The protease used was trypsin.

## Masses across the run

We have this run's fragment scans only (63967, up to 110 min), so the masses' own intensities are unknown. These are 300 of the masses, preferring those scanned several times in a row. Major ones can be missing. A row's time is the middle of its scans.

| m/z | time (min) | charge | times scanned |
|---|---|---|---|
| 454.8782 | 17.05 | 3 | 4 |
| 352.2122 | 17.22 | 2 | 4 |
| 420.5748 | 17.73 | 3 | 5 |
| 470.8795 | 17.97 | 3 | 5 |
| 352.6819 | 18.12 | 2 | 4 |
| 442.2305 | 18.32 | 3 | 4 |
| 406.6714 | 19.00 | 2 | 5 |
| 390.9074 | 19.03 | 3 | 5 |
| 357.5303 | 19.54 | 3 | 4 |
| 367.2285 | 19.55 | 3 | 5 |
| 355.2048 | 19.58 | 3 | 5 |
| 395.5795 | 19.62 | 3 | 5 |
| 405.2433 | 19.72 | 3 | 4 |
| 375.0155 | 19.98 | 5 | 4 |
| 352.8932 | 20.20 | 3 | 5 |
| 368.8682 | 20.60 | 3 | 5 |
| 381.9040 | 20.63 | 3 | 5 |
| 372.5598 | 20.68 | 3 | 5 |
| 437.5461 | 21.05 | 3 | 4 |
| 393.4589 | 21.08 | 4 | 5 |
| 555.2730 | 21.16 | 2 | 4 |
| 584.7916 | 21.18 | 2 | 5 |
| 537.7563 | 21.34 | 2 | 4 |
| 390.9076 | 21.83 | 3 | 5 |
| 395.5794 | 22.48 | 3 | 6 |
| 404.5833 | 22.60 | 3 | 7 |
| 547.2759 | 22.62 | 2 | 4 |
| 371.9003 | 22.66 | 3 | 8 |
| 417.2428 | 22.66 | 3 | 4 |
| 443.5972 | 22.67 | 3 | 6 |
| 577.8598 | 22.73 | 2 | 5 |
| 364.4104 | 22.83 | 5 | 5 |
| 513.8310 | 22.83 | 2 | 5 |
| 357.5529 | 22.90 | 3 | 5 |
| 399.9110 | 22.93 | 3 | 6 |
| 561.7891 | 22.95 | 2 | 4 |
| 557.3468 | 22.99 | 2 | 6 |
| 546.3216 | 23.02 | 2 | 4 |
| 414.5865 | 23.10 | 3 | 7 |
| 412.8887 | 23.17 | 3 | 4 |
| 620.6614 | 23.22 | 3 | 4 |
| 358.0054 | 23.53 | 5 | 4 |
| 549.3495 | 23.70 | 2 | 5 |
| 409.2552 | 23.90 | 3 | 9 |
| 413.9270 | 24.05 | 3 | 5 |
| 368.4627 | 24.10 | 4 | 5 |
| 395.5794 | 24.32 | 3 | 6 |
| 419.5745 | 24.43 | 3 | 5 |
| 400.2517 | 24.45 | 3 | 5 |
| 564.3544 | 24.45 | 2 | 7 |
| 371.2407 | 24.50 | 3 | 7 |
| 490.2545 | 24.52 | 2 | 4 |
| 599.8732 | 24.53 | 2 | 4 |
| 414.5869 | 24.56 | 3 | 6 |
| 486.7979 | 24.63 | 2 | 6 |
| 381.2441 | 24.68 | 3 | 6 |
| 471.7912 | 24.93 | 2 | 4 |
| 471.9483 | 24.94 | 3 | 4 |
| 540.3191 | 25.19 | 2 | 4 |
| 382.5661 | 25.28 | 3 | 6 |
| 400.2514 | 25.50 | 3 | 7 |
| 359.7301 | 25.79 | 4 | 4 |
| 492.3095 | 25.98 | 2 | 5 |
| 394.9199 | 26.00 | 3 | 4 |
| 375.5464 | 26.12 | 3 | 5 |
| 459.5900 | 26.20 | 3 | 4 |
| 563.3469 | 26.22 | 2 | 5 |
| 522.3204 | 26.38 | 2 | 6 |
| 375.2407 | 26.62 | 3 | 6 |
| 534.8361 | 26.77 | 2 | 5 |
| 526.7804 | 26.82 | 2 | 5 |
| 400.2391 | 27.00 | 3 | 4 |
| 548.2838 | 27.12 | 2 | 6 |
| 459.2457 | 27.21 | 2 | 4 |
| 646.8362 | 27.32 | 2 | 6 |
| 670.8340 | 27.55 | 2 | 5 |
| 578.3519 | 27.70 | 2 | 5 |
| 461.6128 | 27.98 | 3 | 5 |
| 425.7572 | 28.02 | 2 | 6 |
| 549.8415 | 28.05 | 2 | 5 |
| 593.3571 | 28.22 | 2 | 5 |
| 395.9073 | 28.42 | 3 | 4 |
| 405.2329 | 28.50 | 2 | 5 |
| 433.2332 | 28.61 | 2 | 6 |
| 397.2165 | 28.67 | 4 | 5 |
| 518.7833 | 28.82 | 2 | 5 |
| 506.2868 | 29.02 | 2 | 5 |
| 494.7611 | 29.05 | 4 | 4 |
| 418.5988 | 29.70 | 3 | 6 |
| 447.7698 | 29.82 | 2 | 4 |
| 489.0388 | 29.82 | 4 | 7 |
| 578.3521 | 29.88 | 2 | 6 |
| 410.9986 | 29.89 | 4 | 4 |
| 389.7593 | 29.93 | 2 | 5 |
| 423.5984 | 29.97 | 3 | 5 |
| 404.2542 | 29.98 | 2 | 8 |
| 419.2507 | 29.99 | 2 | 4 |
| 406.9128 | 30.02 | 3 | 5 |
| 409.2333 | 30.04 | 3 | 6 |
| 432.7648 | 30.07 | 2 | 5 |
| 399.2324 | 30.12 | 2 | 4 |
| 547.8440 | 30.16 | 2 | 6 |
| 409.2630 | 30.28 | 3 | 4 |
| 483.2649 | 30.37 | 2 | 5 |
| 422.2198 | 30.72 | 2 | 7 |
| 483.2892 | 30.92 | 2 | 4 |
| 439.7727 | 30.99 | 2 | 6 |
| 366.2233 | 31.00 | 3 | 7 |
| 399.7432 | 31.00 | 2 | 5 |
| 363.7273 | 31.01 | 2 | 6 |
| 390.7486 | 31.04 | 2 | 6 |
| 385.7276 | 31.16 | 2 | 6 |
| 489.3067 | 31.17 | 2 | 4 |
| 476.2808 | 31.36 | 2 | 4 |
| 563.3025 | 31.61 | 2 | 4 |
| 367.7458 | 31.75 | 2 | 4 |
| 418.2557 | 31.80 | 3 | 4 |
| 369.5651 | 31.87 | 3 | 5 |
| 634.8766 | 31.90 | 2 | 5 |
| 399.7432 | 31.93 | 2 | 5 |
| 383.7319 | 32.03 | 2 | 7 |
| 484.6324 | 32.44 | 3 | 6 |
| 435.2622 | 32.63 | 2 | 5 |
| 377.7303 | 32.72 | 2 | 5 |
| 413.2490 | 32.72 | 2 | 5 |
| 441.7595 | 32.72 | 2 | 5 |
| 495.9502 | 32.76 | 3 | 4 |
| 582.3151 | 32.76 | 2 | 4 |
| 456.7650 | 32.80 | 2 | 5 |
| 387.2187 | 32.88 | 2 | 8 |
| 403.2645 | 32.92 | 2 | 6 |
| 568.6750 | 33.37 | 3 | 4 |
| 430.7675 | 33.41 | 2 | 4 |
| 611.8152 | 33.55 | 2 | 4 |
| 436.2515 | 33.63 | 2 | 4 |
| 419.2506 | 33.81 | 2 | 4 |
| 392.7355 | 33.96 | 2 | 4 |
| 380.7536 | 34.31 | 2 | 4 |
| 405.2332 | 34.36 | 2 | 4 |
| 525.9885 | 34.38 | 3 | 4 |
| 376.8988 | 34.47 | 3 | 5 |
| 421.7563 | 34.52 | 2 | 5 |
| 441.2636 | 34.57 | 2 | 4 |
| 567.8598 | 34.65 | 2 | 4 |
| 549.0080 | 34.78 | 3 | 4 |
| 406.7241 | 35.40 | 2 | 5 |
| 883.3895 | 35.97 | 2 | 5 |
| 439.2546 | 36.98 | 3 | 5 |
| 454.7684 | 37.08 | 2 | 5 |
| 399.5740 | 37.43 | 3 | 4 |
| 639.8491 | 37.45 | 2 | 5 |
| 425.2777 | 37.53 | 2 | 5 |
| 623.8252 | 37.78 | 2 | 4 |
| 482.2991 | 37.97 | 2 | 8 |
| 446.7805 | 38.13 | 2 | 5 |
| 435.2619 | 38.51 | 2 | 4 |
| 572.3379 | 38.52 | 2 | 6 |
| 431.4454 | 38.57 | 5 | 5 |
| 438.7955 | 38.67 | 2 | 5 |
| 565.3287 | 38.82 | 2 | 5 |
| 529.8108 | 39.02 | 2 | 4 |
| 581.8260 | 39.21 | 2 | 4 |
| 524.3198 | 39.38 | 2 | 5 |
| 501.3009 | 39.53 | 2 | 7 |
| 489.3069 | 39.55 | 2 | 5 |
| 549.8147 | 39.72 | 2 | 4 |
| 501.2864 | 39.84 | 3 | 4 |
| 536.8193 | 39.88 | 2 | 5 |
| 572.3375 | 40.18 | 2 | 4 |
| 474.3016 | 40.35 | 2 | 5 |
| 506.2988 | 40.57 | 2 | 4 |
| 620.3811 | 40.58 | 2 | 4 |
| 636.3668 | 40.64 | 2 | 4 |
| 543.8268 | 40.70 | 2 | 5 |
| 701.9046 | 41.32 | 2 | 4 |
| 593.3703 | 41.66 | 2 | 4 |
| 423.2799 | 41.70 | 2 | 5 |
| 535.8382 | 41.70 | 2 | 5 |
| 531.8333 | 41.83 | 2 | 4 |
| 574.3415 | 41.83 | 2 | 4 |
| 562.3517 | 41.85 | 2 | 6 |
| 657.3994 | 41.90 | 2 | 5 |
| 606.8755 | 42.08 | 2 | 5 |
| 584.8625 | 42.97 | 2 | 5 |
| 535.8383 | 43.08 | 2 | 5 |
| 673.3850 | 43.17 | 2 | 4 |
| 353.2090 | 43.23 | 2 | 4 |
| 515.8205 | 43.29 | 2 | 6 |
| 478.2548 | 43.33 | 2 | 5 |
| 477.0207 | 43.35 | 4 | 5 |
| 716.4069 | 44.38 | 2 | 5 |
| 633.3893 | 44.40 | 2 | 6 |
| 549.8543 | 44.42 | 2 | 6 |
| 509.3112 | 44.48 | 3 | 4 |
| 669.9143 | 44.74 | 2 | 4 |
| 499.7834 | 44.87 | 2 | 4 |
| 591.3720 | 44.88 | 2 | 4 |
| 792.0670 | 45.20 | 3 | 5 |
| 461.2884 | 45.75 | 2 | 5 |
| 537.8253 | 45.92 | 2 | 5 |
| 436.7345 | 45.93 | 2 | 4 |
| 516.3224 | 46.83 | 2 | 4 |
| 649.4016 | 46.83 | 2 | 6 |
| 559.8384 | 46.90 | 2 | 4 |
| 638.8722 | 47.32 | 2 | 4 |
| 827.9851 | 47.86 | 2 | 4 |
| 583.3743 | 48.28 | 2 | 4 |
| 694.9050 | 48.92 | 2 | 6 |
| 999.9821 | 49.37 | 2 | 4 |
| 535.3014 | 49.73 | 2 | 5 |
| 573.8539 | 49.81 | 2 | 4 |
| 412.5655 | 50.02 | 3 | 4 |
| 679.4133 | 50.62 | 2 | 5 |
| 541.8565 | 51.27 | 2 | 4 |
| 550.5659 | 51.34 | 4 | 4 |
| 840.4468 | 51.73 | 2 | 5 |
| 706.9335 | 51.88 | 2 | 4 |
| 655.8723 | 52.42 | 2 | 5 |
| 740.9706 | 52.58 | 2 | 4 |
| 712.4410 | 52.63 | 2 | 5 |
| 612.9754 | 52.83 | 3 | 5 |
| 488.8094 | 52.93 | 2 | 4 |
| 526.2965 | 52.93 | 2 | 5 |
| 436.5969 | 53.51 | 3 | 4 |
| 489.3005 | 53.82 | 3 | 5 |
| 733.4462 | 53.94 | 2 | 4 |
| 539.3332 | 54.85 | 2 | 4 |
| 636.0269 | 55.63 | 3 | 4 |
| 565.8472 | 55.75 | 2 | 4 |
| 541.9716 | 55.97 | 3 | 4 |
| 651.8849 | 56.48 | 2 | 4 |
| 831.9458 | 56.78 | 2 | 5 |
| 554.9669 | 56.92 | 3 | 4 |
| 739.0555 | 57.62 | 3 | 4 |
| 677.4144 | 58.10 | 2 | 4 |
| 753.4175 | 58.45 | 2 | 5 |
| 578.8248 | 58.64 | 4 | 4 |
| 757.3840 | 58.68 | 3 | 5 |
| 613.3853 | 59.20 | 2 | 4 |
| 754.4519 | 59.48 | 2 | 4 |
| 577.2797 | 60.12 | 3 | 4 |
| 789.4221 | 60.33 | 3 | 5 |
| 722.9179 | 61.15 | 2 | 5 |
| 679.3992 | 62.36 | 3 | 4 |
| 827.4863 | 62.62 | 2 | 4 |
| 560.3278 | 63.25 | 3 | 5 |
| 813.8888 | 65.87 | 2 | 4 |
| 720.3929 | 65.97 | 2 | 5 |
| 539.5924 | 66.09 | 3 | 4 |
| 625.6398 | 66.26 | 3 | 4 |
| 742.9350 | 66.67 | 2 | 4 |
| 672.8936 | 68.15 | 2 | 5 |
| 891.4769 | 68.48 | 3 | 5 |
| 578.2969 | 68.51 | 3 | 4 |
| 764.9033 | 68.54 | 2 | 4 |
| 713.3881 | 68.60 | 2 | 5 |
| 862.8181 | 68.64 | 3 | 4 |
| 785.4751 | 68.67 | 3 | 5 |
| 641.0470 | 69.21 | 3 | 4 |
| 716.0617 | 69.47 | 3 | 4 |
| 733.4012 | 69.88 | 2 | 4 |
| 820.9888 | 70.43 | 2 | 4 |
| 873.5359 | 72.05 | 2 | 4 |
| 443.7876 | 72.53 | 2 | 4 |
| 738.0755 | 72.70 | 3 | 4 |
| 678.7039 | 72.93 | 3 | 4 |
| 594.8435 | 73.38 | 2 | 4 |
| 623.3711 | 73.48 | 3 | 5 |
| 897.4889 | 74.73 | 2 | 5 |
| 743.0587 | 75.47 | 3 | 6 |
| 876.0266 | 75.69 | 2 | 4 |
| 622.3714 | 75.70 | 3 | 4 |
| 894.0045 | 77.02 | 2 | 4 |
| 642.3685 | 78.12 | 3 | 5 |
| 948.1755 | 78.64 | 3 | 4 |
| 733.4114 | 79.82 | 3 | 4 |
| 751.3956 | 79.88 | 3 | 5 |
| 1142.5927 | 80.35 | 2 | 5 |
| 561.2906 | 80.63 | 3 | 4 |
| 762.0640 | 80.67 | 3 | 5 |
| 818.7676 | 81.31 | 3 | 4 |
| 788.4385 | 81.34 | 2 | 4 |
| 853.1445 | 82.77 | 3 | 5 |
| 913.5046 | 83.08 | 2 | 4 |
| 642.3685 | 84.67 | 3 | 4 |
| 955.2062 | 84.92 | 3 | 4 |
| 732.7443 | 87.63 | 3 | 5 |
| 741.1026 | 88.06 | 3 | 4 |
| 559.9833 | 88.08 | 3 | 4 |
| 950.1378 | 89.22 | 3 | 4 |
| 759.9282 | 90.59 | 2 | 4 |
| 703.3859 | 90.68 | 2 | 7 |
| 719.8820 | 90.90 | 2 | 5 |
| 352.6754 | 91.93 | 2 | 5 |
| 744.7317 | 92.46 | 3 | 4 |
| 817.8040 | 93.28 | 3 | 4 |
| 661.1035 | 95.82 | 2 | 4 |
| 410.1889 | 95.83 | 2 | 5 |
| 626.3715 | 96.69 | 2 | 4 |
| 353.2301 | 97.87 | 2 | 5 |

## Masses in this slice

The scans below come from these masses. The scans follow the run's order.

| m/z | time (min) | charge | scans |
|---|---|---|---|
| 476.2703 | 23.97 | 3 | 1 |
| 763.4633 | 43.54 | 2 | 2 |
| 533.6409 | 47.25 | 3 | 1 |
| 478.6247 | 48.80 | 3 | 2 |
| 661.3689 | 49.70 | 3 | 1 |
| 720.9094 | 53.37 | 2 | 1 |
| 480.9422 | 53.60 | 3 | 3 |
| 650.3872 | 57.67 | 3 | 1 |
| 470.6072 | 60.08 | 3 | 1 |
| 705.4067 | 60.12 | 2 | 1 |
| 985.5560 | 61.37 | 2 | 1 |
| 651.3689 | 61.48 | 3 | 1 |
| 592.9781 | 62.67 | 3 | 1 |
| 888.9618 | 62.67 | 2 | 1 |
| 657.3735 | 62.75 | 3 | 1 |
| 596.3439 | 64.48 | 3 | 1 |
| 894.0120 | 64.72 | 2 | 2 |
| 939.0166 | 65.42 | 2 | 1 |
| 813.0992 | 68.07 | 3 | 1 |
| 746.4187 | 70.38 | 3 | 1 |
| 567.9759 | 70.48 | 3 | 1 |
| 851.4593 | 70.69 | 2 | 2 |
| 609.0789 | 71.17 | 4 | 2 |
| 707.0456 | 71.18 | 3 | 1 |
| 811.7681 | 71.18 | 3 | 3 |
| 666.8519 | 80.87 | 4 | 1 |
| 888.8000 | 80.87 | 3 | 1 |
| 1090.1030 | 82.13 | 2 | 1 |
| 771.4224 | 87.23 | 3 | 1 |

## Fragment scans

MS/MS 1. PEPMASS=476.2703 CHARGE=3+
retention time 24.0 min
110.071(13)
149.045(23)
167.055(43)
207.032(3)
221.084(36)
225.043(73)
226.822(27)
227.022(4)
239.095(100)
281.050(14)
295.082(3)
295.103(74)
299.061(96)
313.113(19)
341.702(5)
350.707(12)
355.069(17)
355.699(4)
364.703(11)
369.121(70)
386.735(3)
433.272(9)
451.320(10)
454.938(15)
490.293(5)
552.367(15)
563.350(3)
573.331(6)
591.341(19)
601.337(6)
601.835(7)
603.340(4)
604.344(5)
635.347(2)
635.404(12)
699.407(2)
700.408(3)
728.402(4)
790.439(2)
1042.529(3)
Peaks accounted for: [(451.320, "y1 +K(tmtpro)"), (552.367, "y2 +T"), (699.407, "y3 +M(ox)"), (433.272, "b1 +(tmtpro)-Q"), (490.293, "b2 +G"), (591.341, "b3 +T"), (728.402, "b4 +H"), (364.703, "b4++"), (635.404, "y3-CH4SO"), (573.331, "b3-H2O"), (355.699, "b4-H2O++"), (563.350, "a3"), (700.408, "a4"), (454.938, "prec-CH4SO+++"), (110.071, "imm. H")]
Best match: (tmtpro)-QGTHM(ox)TK(tmtpro) (prob. 90%)

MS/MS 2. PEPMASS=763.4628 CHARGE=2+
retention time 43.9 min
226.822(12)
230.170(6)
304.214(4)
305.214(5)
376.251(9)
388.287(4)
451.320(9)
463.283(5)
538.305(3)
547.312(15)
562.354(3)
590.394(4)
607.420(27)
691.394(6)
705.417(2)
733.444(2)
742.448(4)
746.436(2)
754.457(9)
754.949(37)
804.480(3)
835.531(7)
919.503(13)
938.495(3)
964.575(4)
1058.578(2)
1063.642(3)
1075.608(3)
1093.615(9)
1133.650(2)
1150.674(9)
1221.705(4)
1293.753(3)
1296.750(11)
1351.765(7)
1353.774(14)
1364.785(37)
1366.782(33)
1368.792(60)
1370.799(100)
Peaks accounted for: [(451.320, "y1 +K(tmtpro)"), (607.420, "y2 +R"), (835.531, "y4 +ID"), (964.575, "y5 +E"), (1063.642, "y6 +V"), (1150.674, "y7 +S"), (376.251, "b1 +(tmtpro)-A"), (463.283, "b2 +S"), (562.354, "b3 +V"), (691.394, "b4 +E"), (804.480, "b5 +I"), (919.503, "b6 +D"), (1075.608, "b7 +R"), (538.305, "b7++"), (590.394, "y2-NH3"), (705.417, "y3-NH3"), (1133.650, "y7-NH3"), (1058.578, "b7-NH3"), (754.457, "prec-H2O++"), (754.949, "prec-NH3++"), (305.214, "tag ion")]
Best match: (tmtpro)-ASVEIDRK(tmtpro) (prob. 99%)

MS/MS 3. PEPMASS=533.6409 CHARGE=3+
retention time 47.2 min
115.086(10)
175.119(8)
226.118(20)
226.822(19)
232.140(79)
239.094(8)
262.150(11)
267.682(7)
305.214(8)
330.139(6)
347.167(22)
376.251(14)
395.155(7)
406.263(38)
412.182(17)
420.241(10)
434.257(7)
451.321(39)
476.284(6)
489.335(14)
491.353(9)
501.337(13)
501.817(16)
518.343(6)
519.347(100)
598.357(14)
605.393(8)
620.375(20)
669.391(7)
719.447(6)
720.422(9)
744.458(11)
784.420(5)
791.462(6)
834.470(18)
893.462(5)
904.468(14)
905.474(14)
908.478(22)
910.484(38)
Peaks accounted for: [(451.321, "y1 +K(tmtpro)"), (598.357, "y2 +M(ox)"), (669.391, "y3 +A"), (784.420, "y4 +D"), (406.263, "b1 +(tmtpro)-T"), (519.347, "b2 +I"), (744.458, "b4 +PQ"), (605.393, "y3-CH4SO"), (720.422, "y4-CH4SO"), (791.462, "y5-CH4SO"), (501.337, "b2-H2O"), (491.353, "a2"), (412.182, "int(PQAD)"), (305.214, "tag ion")]
Best match: (tmtpro)-TIPQADAM(ox)K(tmtpro) (prob. 99%)

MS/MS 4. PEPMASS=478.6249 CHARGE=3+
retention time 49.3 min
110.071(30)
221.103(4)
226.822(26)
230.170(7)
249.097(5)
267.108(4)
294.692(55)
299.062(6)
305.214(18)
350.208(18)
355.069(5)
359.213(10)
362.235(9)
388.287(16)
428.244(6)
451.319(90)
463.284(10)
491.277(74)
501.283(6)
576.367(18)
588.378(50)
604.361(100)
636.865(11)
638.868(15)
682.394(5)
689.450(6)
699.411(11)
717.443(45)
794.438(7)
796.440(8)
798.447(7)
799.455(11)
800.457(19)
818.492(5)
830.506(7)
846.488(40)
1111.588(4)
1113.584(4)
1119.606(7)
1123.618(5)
Peaks accounted for: [(451.319, "y1 +K(tmtpro)"), (588.378, "y2 +H"), (294.692, "y2++"), (359.213, "y3++ +E"), (830.506, "y4 +L"), (362.235, "b1 +(tmtpro)-G"), (491.277, "b2 +E"), (604.361, "b3 +L"), (717.443, "b4 +L"), (846.488, "b5 +E"), (699.411, "y3-H2O"), (350.208, "y3-H2O++"), (463.284, "a2"), (576.367, "a3"), (689.450, "a4"), (818.492, "a5"), (249.097, "int(EH-H2O)"), (267.108, "int(EH)"), (110.071, "imm. H"), (305.214, "tag ion")]
Best match: (tmtpro)-GELLEHK(tmtpro) (prob. 99%)

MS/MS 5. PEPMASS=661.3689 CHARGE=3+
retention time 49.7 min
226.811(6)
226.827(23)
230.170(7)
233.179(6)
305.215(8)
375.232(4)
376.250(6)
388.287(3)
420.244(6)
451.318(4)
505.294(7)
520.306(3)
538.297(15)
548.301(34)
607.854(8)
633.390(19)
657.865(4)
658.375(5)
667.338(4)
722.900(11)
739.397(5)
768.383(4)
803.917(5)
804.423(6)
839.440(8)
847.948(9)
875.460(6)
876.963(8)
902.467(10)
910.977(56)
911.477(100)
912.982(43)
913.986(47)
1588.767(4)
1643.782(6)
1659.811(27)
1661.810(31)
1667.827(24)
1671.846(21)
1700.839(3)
Peaks accounted for: [(375.232, "y3 +SLR"), (538.297, "y4 +Y"), (667.338, "y5 +E"), (768.383, "y6 +T"), (657.865, "y8++ +NK(tmtpro)"), (739.397, "y9++ +Y"), (803.917, "y10++ +E"), (376.250, "b1 +(tmtpro)-A"), (505.294, "b2 +E"), (607.854, "b5++ +YNK(tmtpro)"), (658.375, "b6++ +T"), (722.900, "b7++ +E"), (804.423, "b8++ +Y"), (847.948, "b9++ +S"), (839.440, "b9-NH3++"), (305.215, "tag ion")]
Best match: (tmtpro)-AEYNK(tmtpro)TEYSLR (prob. 99%)

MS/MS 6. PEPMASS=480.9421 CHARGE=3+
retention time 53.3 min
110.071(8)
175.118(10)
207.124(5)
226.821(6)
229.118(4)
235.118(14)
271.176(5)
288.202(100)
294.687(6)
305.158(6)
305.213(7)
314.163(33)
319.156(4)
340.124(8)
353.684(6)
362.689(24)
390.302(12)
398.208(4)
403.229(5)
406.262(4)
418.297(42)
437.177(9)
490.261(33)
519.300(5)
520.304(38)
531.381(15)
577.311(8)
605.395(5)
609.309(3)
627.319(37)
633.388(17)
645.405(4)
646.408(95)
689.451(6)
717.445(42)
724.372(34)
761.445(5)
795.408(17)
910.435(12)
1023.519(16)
Peaks accounted for: [(175.118, "y1 +R"), (288.202, "y2 +L"), (403.229, "y3 +D"), (490.261, "y4 +S"), (627.319, "y5 +H"), (314.163, "y5++"), (724.372, "y6 +P"), (362.689, "y6++"), (795.408, "y7 +A"), (398.208, "y7++"), (910.435, "y8 +D"), (1023.519, "y9 +L"), (418.297, "b1 +(tmtpro)-I"), (531.381, "b2 +L"), (646.408, "b3 +D"), (717.445, "b4 +A"), (577.311, "b8++"), (271.176, "y2-NH3"), (609.309, "y5-H2O"), (305.158, "y5-H2O++"), (353.684, "y6-H2O++"), (390.302, "a1"), (689.451, "a4"), (207.124, "int(PH-CO)"), (229.118, "int(LD)"), (235.118, "int(PH)"), (340.124, "int(HSD)"), (437.177, "int(PHSD)"), (110.071, "imm. H"), (305.213, "tag ion")]
Best match: (tmtpro)-ILDAPHSDLR (prob. 99%)

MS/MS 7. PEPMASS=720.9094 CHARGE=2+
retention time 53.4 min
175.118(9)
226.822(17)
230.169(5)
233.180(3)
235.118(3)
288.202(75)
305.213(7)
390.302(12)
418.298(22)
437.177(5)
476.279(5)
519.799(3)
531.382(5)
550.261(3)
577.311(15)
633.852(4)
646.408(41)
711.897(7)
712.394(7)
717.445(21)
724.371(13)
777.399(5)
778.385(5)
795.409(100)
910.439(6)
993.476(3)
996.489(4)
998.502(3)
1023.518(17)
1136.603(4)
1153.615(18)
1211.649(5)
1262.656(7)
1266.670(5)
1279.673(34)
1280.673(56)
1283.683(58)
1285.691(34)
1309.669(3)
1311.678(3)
The same neutral mass as scan 6, at another charge and at about the same time. Shared peaks include scan 6's b4, b8++, y1, y2, y6, y7, y8 and y9.
Peaks accounted for: [(175.118, "y1 +R"), (288.202, "y2 +L"), (724.371, "y6"), (795.409, "y7 +A"), (910.439, "y8 +D"), (1023.518, "y9 +L"), (418.298, "b1 +(tmtpro)-I"), (531.382, "b2 +L"), (646.408, "b3 +D"), (717.445, "b4 +A"), (476.279, "b6++ +PH"), (519.799, "b7++ +S"), (1153.615, "b8 +D"), (577.311, "b8++"), (633.852, "b9++ +L"), (777.399, "y7-H2O"), (778.385, "y7-NH3"), (390.302, "a1"), (711.897, "prec-H2O++"), (712.394, "prec-NH3++"), (235.118, "int(PH)"), (437.177, "int(PHSD)"), (550.261, "int(PHSDL)"), (305.213, "tag ion")]
Best match: (tmtpro)-ILDAPHSDLR (prob. 99%)

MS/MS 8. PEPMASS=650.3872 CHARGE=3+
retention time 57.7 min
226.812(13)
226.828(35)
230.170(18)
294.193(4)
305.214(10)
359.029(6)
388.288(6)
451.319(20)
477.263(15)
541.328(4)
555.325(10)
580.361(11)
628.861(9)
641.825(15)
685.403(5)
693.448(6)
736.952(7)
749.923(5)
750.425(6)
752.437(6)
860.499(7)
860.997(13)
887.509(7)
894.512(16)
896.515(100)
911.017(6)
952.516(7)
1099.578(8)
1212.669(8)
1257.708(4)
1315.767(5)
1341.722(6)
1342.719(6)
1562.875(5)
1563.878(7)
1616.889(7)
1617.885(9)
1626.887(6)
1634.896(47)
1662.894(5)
Peaks accounted for: [(451.319, "y1 +K(tmtpro)"), (580.361, "y2 +E"), (693.448, "y3 +I"), (736.952, "y7++"), (477.263, "b2 +(tmtpro)-GD"), (555.325, "b5++ +K(tmtpro)AE"), (628.861, "b6++ +F"), (685.403, "b7++ +I"), (749.923, "b8++ +E"), (305.214, "tag ion"), (750.425, "b8++ 13C")]
Best match: (tmtpro)-GDK(tmtpro)AEFIEK(tmtpro) (prob. 99%)

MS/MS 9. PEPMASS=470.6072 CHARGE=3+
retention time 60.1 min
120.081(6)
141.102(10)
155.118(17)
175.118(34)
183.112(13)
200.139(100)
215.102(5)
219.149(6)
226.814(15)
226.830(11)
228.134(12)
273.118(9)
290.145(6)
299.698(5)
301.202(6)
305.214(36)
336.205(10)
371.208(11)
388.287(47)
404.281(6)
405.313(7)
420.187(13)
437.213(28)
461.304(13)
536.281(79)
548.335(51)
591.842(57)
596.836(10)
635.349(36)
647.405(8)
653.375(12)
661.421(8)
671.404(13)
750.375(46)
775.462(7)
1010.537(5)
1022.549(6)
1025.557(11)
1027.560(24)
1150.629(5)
Peaks accounted for: [(175.118, "y1 +R"), (290.145, "y2 +D"), (437.213, "y3 +F"), (536.281, "y4 +V"), (635.349, "y5 +V"), (750.375, "y6 +D"), (591.842, "y7++ +K(tmtpro)"), (228.134, "b2 +NI"), (775.462, "b4 +K(tmtpro)D"), (273.118, "y2-NH3"), (420.187, "y3-NH3"), (200.139, "a2"), (215.102, "int(DV)"), (548.335, "int(K(tmtpro)D)"), (647.405, "int(K(tmtpro)DV)"), (661.421, "int(IK(tmtpro)D)"), (120.081, "imm. F"), (305.214, "tag ion")]
Best match: NIK(tmtpro)DVVFDR (prob. 99%)

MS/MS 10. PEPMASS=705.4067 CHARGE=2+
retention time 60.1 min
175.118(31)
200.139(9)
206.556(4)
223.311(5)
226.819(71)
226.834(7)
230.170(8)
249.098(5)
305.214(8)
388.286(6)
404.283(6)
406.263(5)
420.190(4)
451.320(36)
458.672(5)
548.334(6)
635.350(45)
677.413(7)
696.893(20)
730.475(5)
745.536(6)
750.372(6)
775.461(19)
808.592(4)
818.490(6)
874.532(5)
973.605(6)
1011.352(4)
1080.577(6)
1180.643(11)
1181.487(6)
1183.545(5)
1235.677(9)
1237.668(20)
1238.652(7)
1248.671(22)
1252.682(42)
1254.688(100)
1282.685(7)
Same neutral mass as scan 9, in a different charge state and at about the same time. The peaks in common include that scan's b4, y1, y5 and y6.
Peaks accounted for: [(175.118, "y1 +R"), (635.350, "y5"), (750.372, "y6 +D"), (775.461, "b4"), (874.532, "b5 +V"), (973.605, "b6 +V"), (1235.677, "b8 +FD"), (420.190, "y3-NH3"), (200.139, "a2"), (696.893, "prec-NH3++"), (305.214, "tag ion")]
Best match: NIK(tmtpro)DVVFDR (prob. 99%)

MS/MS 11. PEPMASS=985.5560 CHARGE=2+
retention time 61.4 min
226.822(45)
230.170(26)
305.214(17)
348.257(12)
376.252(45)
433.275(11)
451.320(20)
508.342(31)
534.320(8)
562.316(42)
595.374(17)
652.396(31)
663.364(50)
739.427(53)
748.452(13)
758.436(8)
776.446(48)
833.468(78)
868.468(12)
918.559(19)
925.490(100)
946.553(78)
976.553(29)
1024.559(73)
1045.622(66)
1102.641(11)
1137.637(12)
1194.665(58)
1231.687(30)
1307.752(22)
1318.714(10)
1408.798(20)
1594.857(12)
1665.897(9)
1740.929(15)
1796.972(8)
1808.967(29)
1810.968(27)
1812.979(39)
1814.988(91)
Peaks accounted for: [(451.320, "y1 +K(tmtpro)"), (508.342, "y2 +G"), (595.374, "y3 +S"), (652.396, "y4 +G"), (739.427, "y5 +S"), (868.468, "y6 +E"), (925.490, "y7 +G"), (1024.559, "y8 +V"), (1137.637, "y9 +I"), (1194.665, "y10 +G"), (1307.752, "y11 +L"), (1408.798, "y12 +T"), (1594.857, "y14 +GE"), (376.252, "b1 +(tmtpro)-A"), (433.275, "b2 +G"), (562.316, "b3 +E"), (663.364, "b4 +T"), (776.446, "b5 +L"), (833.468, "b6 +G"), (946.553, "b7 +I"), (1045.622, "b8 +V"), (1102.641, "b9 +G"), (1231.687, "b10 +E"), (1318.714, "b11 +S"), (758.436, "b5-H2O"), (348.257, "a1"), (534.320, "a3"), (748.452, "a5"), (918.559, "a7"), (976.553, "prec-H2O++"), (305.214, "tag ion")]
Best match: (tmtpro)-AGETLGIVGESGSGK(tmtpro) (prob. 75%); or (tmtpro)-AGETLGLVGESGSGK(tmtpro) (prob. 20%)
These differ only by I and L, which have the same mass.

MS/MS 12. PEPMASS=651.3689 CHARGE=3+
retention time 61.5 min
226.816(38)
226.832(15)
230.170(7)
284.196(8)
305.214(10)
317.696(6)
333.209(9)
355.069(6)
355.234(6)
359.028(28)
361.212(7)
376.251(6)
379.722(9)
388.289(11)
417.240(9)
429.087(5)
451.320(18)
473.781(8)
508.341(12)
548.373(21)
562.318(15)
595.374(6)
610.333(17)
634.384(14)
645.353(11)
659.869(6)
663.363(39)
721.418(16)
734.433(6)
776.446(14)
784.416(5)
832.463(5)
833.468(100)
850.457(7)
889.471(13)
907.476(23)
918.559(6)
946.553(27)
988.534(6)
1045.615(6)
Peaks accounted for: [(451.320, "y1 +K(tmtpro)"), (508.341, "y2 +G"), (634.384, "y4 +GS(-h2o)"), (317.696, "y4++"), (721.418, "y5 +S"), (361.212, "y5++"), (850.457, "y6 +E"), (907.476, "y7 +G"), (376.251, "b1 +(tmtpro)-A"), (562.318, "b3 +GE"), (663.363, "b4 +T"), (776.446, "b5 +L"), (833.468, "b6 +G"), (946.553, "b7 +I"), (1045.615, "b8 +V"), (889.471, "y7-H2O"), (988.534, "y8-H2O"), (645.353, "b4-H2O"), (918.559, "a7"), (284.196, "int(LGI)"), (305.214, "tag ion")]
Best match: (tmtpro)-AGETLGIVGESGS(-h2o)GK(tmtpro) (prob. 55%); or (tmtpro)-AGETLGIVGES(-h2o)GSGK(tmtpro) (prob. 15%)
Localization is not certain.

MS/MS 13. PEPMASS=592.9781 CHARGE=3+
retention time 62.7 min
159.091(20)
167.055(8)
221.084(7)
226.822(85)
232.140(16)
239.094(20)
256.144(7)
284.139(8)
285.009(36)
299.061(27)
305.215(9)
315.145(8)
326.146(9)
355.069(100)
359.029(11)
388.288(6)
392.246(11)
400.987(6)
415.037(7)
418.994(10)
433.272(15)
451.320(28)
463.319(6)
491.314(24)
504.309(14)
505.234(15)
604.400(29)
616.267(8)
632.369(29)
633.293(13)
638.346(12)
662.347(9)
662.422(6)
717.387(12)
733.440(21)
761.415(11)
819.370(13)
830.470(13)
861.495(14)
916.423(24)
Peaks accounted for: [(232.140, "y2 +GR"), (505.234, "y5 +SAD"), (633.293, "y6 +Q"), (819.370, "y7 +W"), (916.423, "y8 +P"), (392.246, "b1 +(tmtpro)-S"), (491.314, "b2 +V"), (604.400, "b3 +L"), (733.440, "b4 +E"), (861.495, "b5 +Q"), (616.267, "y6-NH3"), (463.319, "a2"), (159.091, "imm. W"), (305.215, "tag ion")]
Best match: (tmtpro)-SVLEQPWQSADGR (prob. 99%)

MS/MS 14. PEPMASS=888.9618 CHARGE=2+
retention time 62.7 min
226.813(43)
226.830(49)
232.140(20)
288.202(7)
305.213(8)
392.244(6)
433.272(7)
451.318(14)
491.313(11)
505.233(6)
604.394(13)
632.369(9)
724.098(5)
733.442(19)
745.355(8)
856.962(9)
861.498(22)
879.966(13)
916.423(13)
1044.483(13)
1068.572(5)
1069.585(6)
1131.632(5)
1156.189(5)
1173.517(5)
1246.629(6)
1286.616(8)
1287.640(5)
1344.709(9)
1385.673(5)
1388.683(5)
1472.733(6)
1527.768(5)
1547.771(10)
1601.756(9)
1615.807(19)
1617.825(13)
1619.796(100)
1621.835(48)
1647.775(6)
The same neutral mass as scan 13, in a different charge state and at about the same time. The peaks in common include that scan's b1, b2, b3, b4, b5, y2, y5 and y8.
Peaks accounted for: [(232.140, "y2 +GR"), (505.233, "y5 +SAD"), (916.423, "y8 +PWQ"), (1044.483, "y9 +Q"), (1173.517, "y10 +E"), (1286.616, "y11 +L"), (1385.673, "y12 +V"), (392.244, "b1 +(tmtpro)-S"), (491.313, "b2 +V"), (604.394, "b3 +L"), (733.442, "b4 +E"), (861.498, "b5 +Q"), (1527.768, "b11-H2O"), (879.966, "prec-H2O++"), (305.213, "tag ion")]
Best match: (tmtpro)-SVLEQPWQSADGR (prob. 99%)

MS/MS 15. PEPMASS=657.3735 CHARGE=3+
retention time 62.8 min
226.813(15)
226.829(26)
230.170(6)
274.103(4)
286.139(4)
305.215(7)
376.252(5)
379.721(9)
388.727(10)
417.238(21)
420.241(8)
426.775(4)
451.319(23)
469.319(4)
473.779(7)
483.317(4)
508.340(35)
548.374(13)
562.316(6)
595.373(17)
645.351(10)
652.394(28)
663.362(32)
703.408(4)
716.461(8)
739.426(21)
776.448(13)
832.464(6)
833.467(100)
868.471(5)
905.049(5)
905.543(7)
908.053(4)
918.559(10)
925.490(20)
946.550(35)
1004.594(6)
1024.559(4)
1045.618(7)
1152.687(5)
Peaks accounted for: [(451.319, "y1 +K(tmtpro)"), (508.340, "y2 +G"), (595.373, "y3 +S"), (652.394, "y4 +G"), (739.426, "y5 +S"), (868.471, "y6 +E"), (925.490, "y7 +G"), (1024.559, "y8 +V"), (376.252, "b1 +(tmtpro)-A"), (562.316, "b3 +GE"), (663.362, "b4 +T"), (776.448, "b5 +L"), (833.467, "b6 +G"), (946.550, "b7 +I"), (1045.618, "b8 +V"), (645.351, "b4-H2O"), (918.559, "a7"), (274.103, "int(GES)"), (286.139, "int(VGE)"), (305.215, "tag ion")]
Best match: (tmtpro)-AGETLGIVGESGSGK(tmtpro) (prob. 75%); or (tmtpro)-AGETLGLVGESGSGK(tmtpro) (prob. 20%)
These differ only by I and L, which have the same mass.

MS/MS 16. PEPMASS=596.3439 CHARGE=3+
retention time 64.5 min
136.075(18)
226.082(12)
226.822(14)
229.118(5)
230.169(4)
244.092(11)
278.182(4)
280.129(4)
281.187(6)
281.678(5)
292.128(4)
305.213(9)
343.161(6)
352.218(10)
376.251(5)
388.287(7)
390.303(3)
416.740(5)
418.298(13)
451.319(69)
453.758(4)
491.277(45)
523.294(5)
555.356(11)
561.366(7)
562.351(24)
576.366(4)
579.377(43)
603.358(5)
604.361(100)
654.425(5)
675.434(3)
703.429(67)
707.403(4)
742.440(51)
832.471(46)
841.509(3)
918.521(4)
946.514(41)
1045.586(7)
Peaks accounted for: [(451.319, "y1 +K(tmtpro)"), (579.377, "y2 +Q"), (742.440, "y3 +Y"), (841.509, "y4 +V"), (376.251, "b1 +(tmtpro)-A"), (491.277, "b2 +D"), (604.361, "b3 +I"), (703.429, "b4 +V"), (832.471, "b5 +E"), (946.514, "b6 +N"), (1045.586, "b7 +V"), (561.366, "y2-H2O"), (562.351, "y2-NH3"), (281.678, "y2-NH3++"), (576.366, "a3"), (675.434, "a4"), (918.521, "a6"), (226.082, "int(EN-H2O)"), (229.118, "int(DI)"), (244.092, "int(EN)"), (292.128, "int(YQ)"), (343.161, "int(VEN)"), (136.075, "imm. Y"), (305.213, "tag ion")]
Best match: (tmtpro)-ADIVENVYQK(tmtpro) (prob. 99%)

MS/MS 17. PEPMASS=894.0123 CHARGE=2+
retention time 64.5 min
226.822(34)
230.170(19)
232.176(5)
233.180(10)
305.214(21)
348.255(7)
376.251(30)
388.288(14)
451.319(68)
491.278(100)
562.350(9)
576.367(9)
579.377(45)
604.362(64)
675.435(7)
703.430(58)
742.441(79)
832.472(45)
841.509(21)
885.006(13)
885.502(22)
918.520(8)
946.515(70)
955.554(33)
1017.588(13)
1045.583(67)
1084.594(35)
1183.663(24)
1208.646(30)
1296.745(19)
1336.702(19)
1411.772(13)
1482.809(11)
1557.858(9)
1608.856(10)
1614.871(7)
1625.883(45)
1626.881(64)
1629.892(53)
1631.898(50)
Same neutral mass as scan 16, in a different charge state and at about the same time. The peaks in common include that scan's b4, b5, b6, b7, y1, y2, y3 and y4.
Peaks accounted for: [(451.319, "y1 +K(tmtpro)"), (579.377, "y2 +Q"), (742.441, "y3 +Y"), (841.509, "y4 +V"), (955.554, "y5 +N"), (1084.594, "y6 +E"), (1183.663, "y7 +V"), (1296.745, "y8 +I"), (1411.772, "y9 +D"), (376.251, "b1 +(tmtpro)-A"), (491.278, "b2 +D"), (604.362, "b3 +I"), (703.430, "b4 +V"), (832.472, "b5 +E"), (946.515, "b6 +N"), (1045.583, "b7 +V"), (1208.646, "b8 +Y"), (1336.702, "b9 +Q"), (562.350, "y2-NH3"), (348.255, "a1"), (576.367, "a3"), (675.435, "a4"), (918.520, "a6"), (1017.588, "a7"), (885.006, "prec-H2O++"), (885.502, "prec-NH3++"), (305.214, "tag ion")]
Best match: (tmtpro)-ADIVENVYQK(tmtpro) (prob. 99%)

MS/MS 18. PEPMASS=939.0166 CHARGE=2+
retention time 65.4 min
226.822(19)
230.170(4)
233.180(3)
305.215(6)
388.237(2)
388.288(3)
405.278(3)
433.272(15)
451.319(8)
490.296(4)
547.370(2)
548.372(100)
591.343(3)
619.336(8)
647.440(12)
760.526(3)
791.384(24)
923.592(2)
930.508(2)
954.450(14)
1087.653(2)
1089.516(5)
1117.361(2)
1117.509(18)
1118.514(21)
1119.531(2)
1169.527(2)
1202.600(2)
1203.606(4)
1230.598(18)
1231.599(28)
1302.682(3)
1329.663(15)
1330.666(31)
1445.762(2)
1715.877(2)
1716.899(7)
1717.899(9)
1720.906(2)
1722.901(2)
Peaks accounted for: [(451.319, "y1 +K(tmtpro)"), (548.372, "y2 +P"), (647.440, "y3 +V"), (760.526, "y4 +L"), (923.592, "y5 +Y"), (433.272, "b1 +(tmtpro)-Q"), (490.296, "b2 +G"), (619.336, "b3 +E"), (791.384, "b5 +GD"), (954.450, "b6 +Y"), (1117.509, "b7 +Y"), (1230.598, "b8 +L"), (1329.663, "b9 +V"), (405.278, "a1"), (591.343, "a3"), (1089.516, "a7"), (1202.600, "a8"), (930.508, "prec-NH3++"), (305.215, "tag ion"), (1118.514, "b7 13C")]
Best match: (tmtpro)-QGEGDYYLVPK(tmtpro) (prob. 99%)

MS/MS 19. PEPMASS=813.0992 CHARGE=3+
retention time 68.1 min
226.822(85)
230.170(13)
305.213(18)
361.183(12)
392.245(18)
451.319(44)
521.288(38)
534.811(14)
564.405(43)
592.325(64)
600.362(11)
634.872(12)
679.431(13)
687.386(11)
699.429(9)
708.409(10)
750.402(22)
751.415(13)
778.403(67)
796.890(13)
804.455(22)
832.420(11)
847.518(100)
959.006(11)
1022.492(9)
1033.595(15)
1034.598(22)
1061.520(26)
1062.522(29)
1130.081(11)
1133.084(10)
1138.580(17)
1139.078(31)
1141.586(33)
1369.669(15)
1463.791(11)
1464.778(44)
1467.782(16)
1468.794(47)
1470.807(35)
Peaks accounted for: [(832.420, "y7"), (1022.492, "y8 +W(kyn)"), (1369.669, "y11 +SLF"), (959.006, "y13++ +K(tmtpro)D"), (521.288, "b2 +(tmtpro)-TD"), (534.811, "b4++ +K(tmtpro)D"), (634.872, "b6++ +SL"), (708.409, "b7++ +F"), (305.213, "tag ion")]
Best match: (tmtpro)-TDK(tmtpro)DSLFW(kyn)GEQTIER (prob. 40%)

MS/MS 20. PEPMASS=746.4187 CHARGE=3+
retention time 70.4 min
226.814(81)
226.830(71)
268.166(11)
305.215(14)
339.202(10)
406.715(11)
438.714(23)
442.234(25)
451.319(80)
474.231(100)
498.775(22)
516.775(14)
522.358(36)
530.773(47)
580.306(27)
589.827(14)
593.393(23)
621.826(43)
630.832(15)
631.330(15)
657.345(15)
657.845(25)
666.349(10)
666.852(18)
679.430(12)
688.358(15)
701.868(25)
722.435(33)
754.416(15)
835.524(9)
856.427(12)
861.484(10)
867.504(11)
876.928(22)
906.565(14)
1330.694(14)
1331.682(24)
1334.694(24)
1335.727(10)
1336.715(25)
Peaks accounted for: [(451.319, "y1 +K(tmtpro)"), (522.358, "y2 +A"), (593.393, "y3 +A"), (722.435, "y4 +E"), (835.524, "y5 +I"), (438.714, "b5++"), (474.231, "b6++ +A"), (530.773, "b7++ +L"), (580.306, "b8++ +V"), (630.832, "b9++ +T"), (1331.682, "b10 +A"), (666.349, "b10++"), (701.868, "b11++ +A"), (621.826, "b9-H2O++"), (657.345, "b10-H2O++"), (305.215, "tag ion"), (631.330, "b9++ 13C")]
Best match: (tmtpro)-TM(ox)HEGALVTAAIEAAK(tmtpro) (prob. 99%)

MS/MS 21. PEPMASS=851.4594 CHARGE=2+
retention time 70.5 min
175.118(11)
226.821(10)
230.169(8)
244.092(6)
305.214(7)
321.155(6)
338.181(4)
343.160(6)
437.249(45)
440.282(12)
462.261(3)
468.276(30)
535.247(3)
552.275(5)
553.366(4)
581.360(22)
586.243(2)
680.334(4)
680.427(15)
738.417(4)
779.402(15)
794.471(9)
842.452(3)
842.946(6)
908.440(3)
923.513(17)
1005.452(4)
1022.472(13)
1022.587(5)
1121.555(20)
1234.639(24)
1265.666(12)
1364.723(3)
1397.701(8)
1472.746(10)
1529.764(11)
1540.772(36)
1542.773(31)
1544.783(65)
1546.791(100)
Peaks accounted for: [(175.118, "y1 +R"), (338.181, "y2 +Y"), (437.249, "y3 +V"), (552.275, "y4 +D"), (680.334, "y5 +Q"), (779.402, "y6 +V"), (908.440, "y7 +E"), (1121.555, "y9 +VN"), (1234.639, "y10 +I"), (468.276, "b1 +(tmtpro)-Y"), (581.360, "b2 +I"), (680.427, "b3 +V"), (794.471, "b4 +N"), (923.513, "b5 +E"), (1022.587, "b6 +V"), (1265.666, "b8 +QD"), (1364.723, "b9 +V"), (321.155, "y2-NH3"), (535.247, "y4-NH3"), (1005.452, "y8-NH3"), (440.282, "a1"), (553.366, "a2"), (842.452, "prec-H2O++"), (842.946, "prec-NH3++"), (244.092, "int(NE)"), (343.160, "int(VNE)"), (305.214, "tag ion")]
Best match: (tmtpro)-YIVNEVQDVYR (prob. 99%)

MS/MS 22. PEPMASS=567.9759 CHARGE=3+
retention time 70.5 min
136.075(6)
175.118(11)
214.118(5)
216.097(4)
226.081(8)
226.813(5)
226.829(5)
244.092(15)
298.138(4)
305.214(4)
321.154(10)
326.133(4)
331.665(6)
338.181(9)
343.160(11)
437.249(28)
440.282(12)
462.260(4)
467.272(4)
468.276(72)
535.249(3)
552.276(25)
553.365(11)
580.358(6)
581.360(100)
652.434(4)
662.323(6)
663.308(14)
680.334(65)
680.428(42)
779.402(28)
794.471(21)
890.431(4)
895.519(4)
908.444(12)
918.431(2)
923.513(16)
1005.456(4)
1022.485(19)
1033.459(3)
The same neutral mass as scan 21, in a different charge state and at about the same time. The peaks in common include scan 21's b5, y1, y2, y3, y4, y5, y6 and y7.
Peaks accounted for: [(175.118, "y1 +R"), (338.181, "y2 +Y"), (437.249, "y3 +V"), (552.276, "y4 +D"), (680.334, "y5 +Q"), (779.402, "y6 +V"), (908.444, "y7 +E"), (1022.485, "y8 +N"), (468.276, "b1 +(tmtpro)-Y"), (581.360, "b2 +I"), (680.428, "b3 +V"), (794.471, "b4 +N"), (923.513, "b5 +E"), (321.154, "y2-NH3"), (535.249, "y4-NH3"), (662.323, "y5-H2O"), (663.308, "y5-NH3"), (331.665, "y5-H2O++"), (890.431, "y7-H2O"), (1005.456, "y8-NH3"), (440.282, "a1"), (553.365, "a2"), (652.434, "a3"), (895.519, "a5"), (214.118, "int(VN)"), (216.097, "int(NE-CO)"), (226.081, "int(NE-H2O)"), (244.092, "int(NE)"), (343.160, "int(VNE)"), (136.075, "imm. Y"), (305.214, "tag ion")]
Best match: (tmtpro)-YIVNEVQDVYR (prob. 99%)

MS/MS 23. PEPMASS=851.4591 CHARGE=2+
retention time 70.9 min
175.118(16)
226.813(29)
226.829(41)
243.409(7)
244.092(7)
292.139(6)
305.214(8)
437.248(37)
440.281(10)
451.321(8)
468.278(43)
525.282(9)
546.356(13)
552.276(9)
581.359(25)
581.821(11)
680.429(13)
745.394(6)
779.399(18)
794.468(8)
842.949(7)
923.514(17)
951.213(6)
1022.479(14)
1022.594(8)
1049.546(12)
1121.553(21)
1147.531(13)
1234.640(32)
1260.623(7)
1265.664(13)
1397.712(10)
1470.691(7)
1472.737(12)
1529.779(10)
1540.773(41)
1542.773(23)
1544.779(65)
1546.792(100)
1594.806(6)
Same precursor as scan 21 and at about the same time. The peaks in common include scan 21's b5, b8, y1, y3, y4, y6, y9 and y10.
Peaks accounted for: [(175.118, "y1 +R"), (437.248, "y3 +VY"), (552.276, "y4 +D"), (779.399, "y6 +VQ"), (1022.479, "y8 +NE"), (1121.553, "y9 +V"), (1234.640, "y10 +I"), (468.278, "b1 +(tmtpro)-Y"), (581.359, "b2 +I"), (680.429, "b3 +V"), (794.468, "b4 +N"), (923.514, "b5 +E"), (1265.664, "b8 +VQD"), (440.281, "a1"), (842.949, "prec-NH3++"), (305.214, "tag ion")]
Best match: (tmtpro)-YIVNEVQDVYR (prob. 99%)

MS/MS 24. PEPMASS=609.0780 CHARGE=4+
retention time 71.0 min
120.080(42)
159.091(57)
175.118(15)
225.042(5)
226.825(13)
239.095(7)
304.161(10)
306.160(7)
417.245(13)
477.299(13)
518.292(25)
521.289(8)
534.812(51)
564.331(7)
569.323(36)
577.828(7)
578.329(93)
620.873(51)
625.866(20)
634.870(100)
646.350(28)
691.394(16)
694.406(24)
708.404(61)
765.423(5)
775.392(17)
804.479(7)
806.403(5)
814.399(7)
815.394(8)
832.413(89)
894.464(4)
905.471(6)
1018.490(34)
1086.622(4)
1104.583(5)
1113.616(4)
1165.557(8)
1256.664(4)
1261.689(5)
Peaks accounted for: [(175.118, "y1 +R"), (304.161, "y2 +E"), (417.245, "y3 +I"), (518.292, "y4 +T"), (646.350, "y5 +Q"), (775.392, "y6 +E"), (832.413, "y7 +G"), (1018.490, "y8 +W"), (1165.557, "y9 +F"), (521.289, "b2 +(tmtpro)-TD"), (477.299, "b3++ +K(tmtpro)"), (534.812, "b4++ +D"), (578.329, "b5++ +S"), (634.870, "b6++ +L"), (708.404, "b7++ +F"), (814.399, "y7-H2O"), (815.394, "y7-NH3"), (569.323, "b5-H2O++"), (625.866, "b6-H2O++"), (120.080, "imm. F"), (159.091, "imm. W")]
Best match: (tmtpro)-TDK(tmtpro)DSLFWGEQTIER (prob. 99%)

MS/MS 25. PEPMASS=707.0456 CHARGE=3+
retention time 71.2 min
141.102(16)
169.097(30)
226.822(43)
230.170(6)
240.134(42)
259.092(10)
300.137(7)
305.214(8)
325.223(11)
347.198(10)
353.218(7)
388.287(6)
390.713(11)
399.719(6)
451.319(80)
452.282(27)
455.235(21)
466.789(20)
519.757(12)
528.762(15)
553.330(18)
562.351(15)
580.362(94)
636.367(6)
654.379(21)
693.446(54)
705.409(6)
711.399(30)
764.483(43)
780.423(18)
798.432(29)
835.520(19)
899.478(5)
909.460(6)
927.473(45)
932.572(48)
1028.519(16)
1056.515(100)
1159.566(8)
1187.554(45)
Peaks accounted for: [(451.319, "y1 +K(tmtpro)"), (580.362, "y2 +E"), (693.446, "y3 +L"), (764.483, "y4 +A"), (835.520, "y5 +A"), (932.572, "y6 +P"), (466.789, "y6++"), (452.282, "b1 +(tmtpro)-F"), (553.330, "b2 +T"), (654.379, "b3 +T"), (711.399, "b4 +G"), (798.432, "b5 +S"), (927.473, "b6 +E"), (1056.515, "b7 +E"), (1187.554, "b8 +M"), (562.351, "y2-H2O"), (636.367, "b3-H2O"), (780.423, "b5-H2O"), (909.460, "b6-H2O"), (899.478, "a6"), (1028.519, "a7"), (1159.566, "a8"), (141.102, "int(PA-CO)"), (169.097, "int(PA)"), (240.134, "int(PAA)"), (259.092, "int(EE)"), (300.137, "int(MPA)"), (353.218, "int(PAAL)"), (305.214, "tag ion")]
Best match: (tmtpro)-FTTGSEEMPAALEK(tmtpro) (prob. 99%)

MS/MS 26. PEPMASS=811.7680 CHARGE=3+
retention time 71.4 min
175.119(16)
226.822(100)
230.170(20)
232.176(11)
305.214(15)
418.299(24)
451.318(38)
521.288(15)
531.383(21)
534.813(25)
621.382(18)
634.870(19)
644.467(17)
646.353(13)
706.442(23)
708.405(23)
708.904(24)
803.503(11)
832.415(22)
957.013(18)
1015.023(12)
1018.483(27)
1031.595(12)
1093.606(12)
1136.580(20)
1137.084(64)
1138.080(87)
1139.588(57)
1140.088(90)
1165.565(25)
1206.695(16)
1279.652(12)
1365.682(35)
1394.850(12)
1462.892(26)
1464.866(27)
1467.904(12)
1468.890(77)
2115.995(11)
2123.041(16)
Same neutral mass as scan 24, at another charge and at about the same time. Recurring here: that scan's b2, b4++, b6++, b7++, y1, y5, y7 and y9.
Peaks accounted for: [(175.119, "y1 +R"), (646.353, "y5"), (832.415, "y7 +GE"), (1165.565, "y9 +FW"), (1365.682, "y11 +SL"), (957.013, "y13++ +K(tmtpro)D"), (521.288, "b2 +(tmtpro)-TD"), (534.813, "b4++ +K(tmtpro)D"), (634.870, "b6++ +SL"), (708.405, "b7++ +F"), (305.214, "tag ion"), (708.904, "b7++ 13C")]
Best match: (tmtpro)-TDK(tmtpro)DSLFWGEQTIER (prob. 99%)
Probable second peptide in the scan: (tmtpro)-LLIEEEAAK(tmtpro), charge 2, m/z 812.49; its peaks: y1 451.318, b2 531.383, b3 644.467, b6 1031.595, y7 1093.606, y8 1206.695

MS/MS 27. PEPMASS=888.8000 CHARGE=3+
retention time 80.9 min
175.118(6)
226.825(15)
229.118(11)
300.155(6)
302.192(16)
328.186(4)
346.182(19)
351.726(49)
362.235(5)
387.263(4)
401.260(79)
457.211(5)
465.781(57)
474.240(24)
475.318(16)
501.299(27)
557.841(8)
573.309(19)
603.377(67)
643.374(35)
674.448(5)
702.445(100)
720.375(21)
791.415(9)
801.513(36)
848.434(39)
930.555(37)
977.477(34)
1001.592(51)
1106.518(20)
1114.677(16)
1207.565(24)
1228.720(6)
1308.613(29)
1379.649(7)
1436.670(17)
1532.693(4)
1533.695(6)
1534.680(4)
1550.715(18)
Peaks accounted for: [(175.118, "y1 +R"), (346.182, "y3 +GN"), (474.240, "y4 +Q"), (573.309, "y5 +V"), (720.375, "y6 +F"), (791.415, "y7 +A"), (848.434, "y8 +G"), (977.477, "y9 +E"), (1106.518, "y10 +E"), (1207.565, "y11 +T"), (1308.613, "y12 +T"), (1379.649, "y13 +A"), (1436.670, "y14 +G"), (1550.715, "y15 +N"), (362.235, "b1 +(tmtpro)-G"), (475.318, "b2 +I"), (603.377, "b3 +Q"), (702.445, "b4 +V"), (801.513, "b5 +V"), (930.555, "b6 +E"), (1001.592, "b7 +A"), (1114.677, "b8 +I"), (1228.720, "b9 +N"), (457.211, "y4-NH3"), (1532.693, "y15-H2O"), (1533.695, "y15-NH3"), (674.448, "a4"), (229.118, "int(VE)"), (300.155, "int(VEA)"), (328.186, "int(VVE)")]
Best match: (tmtpro)-GIQVVEAINGATTEEGAFVQGNR (prob. 99%)

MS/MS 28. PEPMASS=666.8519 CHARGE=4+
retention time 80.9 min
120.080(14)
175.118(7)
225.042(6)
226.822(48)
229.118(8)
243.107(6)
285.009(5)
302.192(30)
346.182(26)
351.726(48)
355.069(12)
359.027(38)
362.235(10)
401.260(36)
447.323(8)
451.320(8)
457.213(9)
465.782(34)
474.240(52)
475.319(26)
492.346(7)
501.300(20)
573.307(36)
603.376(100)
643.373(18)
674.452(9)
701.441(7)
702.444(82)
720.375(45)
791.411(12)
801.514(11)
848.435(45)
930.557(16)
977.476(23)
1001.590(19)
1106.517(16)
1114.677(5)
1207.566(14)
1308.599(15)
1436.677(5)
Same neutral mass as scan 27, in a different charge state and at about the same time. Recurring here: that scan's y5, y6, y7, y8, y9, y10, y11 and y14.
Peaks accounted for: [(175.118, "y1 +R"), (346.182, "y3 +GN"), (474.240, "y4 +Q"), (573.307, "y5 +V"), (720.375, "y6 +F"), (791.411, "y7 +A"), (848.435, "y8 +G"), (977.476, "y9 +E"), (1106.517, "y10 +E"), (1207.566, "y11 +T"), (1436.677, "y14 +GAT"), (362.235, "b1 +(tmtpro)-G"), (475.319, "b2 +I"), (603.376, "b3 +Q"), (702.444, "b4 +V"), (801.514, "b5 +V"), (930.557, "b6 +E"), (1001.590, "b7 +A"), (1114.677, "b8 +I"), (457.213, "y4-NH3"), (447.323, "a2"), (674.452, "a4"), (229.118, "int(VE)"), (243.107, "int(NGA)"), (120.080, "imm. F")]
Best match: (tmtpro)-GIQVVEAINGATTEEGAFVQGNR (prob. 99%)

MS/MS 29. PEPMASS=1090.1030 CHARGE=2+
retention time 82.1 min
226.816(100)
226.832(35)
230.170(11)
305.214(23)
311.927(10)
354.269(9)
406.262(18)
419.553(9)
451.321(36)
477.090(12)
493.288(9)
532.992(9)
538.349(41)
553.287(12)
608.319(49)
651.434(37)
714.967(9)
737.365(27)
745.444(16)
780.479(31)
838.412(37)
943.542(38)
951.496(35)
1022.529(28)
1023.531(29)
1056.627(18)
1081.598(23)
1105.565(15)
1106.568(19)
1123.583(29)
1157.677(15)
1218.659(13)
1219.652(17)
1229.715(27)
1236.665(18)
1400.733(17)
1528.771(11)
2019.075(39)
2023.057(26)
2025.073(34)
Peaks accounted for: [(451.321, "y1 +K(tmtpro)"), (538.349, "y2 +S"), (651.434, "y3 +L"), (780.479, "y4 +E"), (943.542, "y5 +Y"), (1056.627, "y6 +I"), (1157.677, "y7 +T"), (406.262, "b1 +(tmtpro)-T"), (608.319, "b3 +SD"), (737.365, "b4 +E"), (838.412, "b5 +T"), (951.496, "b6 +I"), (1022.529, "b7 +A"), (1123.583, "b8 +T"), (1236.665, "b9 +I"), (1528.771, "b11 +YE"), (1105.565, "b8-H2O"), (1218.659, "b9-H2O"), (1081.598, "prec-NH3++"), (305.214, "tag ion"), (1023.531, "b7 13C"), (1106.568, "b8-H2O 13C"), (1219.652, "b9-H2O 13C")]
Best match: (tmtpro)-TSDETIATIYELSK(tmtpro) (prob. 99%)

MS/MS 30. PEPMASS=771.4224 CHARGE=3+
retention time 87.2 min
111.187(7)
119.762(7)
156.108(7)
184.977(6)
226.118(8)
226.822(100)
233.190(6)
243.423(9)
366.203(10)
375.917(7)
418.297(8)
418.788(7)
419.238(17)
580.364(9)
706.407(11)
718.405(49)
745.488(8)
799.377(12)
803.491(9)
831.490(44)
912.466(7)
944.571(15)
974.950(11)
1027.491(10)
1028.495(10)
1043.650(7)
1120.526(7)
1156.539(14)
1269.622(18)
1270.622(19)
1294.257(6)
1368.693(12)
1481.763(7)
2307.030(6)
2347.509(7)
Peaks accounted for: [(419.238, "y3 +PFR"), (799.377, "y6 +NEH"), (912.466, "y7 +I"), (1027.491, "y8 +D"), (1156.539, "y9 +E"), (1269.622, "y10 +L"), (1368.693, "y11 +V"), (1481.763, "y12 +L"), (418.297, "b1 +(tmtpro)-I"), (718.405, "b4 +ENG"), (831.490, "b5 +I"), (944.571, "b6 +L"), (1043.650, "b7 +V"), (803.491, "a5"), (1028.495, "y8 13C"), (1270.622, "y10 13C")]
Best match: (tmtpro)-IENGILVLEDINEHPFR (prob. 99%)

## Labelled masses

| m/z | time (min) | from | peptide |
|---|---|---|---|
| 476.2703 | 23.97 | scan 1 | (tmtpro)-QGTHM(ox)TK(tmtpro) |
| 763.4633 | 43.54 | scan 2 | (tmtpro)-ASVEIDRK(tmtpro) |
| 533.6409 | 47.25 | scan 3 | (tmtpro)-TIPQADAM(ox)K(tmtpro) |
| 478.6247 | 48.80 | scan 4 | (tmtpro)-GELLEHK(tmtpro) |
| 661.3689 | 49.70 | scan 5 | (tmtpro)-AEYNK(tmtpro)TEYSLR |
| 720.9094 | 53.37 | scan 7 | (tmtpro)-ILDAPHSDLR |
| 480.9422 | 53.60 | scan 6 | (tmtpro)-ILDAPHSDLR |
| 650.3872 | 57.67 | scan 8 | (tmtpro)-GDK(tmtpro)AEFIEK(tmtpro) |
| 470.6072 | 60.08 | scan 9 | NIK(tmtpro)DVVFDR |
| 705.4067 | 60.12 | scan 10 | NIK(tmtpro)DVVFDR |
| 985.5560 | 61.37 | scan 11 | (tmtpro)-AGETLGIVGESGSGK(tmtpro) (I or L uncertain) |
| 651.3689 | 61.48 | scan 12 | (tmtpro)-AGETLGIVGESGS(-h2o)GK(tmtpro) (uncertain) |
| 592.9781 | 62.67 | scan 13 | (tmtpro)-SVLEQPWQSADGR |
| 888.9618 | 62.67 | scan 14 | (tmtpro)-SVLEQPWQSADGR |
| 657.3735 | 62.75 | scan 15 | (tmtpro)-AGETLGIVGESGSGK(tmtpro) (I or L uncertain) |
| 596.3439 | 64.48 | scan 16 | (tmtpro)-ADIVENVYQK(tmtpro) |
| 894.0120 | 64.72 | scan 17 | (tmtpro)-ADIVENVYQK(tmtpro) |
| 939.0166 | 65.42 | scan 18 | (tmtpro)-QGEGDYYLVPK(tmtpro) |
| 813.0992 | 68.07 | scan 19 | (tmtpro)-TDK(tmtpro)DSLFW(kyn)GEQTIER (only a guess) |
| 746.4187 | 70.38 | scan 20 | (tmtpro)-TM(ox)HEGALVTAAIEAAK(tmtpro) |
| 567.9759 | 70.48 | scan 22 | (tmtpro)-YIVNEVQDVYR |
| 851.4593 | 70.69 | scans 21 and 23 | (tmtpro)-YIVNEVQDVYR |
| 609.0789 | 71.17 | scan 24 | (tmtpro)-TDK(tmtpro)DSLFWGEQTIER |
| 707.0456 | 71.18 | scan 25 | (tmtpro)-FTTGSEEMPAALEK(tmtpro) |
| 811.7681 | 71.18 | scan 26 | (tmtpro)-TDK(tmtpro)DSLFWGEQTIER |
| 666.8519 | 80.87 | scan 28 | (tmtpro)-GIQVVEAINGATTEEGAFVQGNR |
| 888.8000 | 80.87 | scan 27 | (tmtpro)-GIQVVEAINGATTEEGAFVQGNR |
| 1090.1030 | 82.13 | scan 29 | (tmtpro)-TSDETIATIYELSK(tmtpro) |
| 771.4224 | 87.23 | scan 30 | (tmtpro)-IENGILVLEDINEHPFR |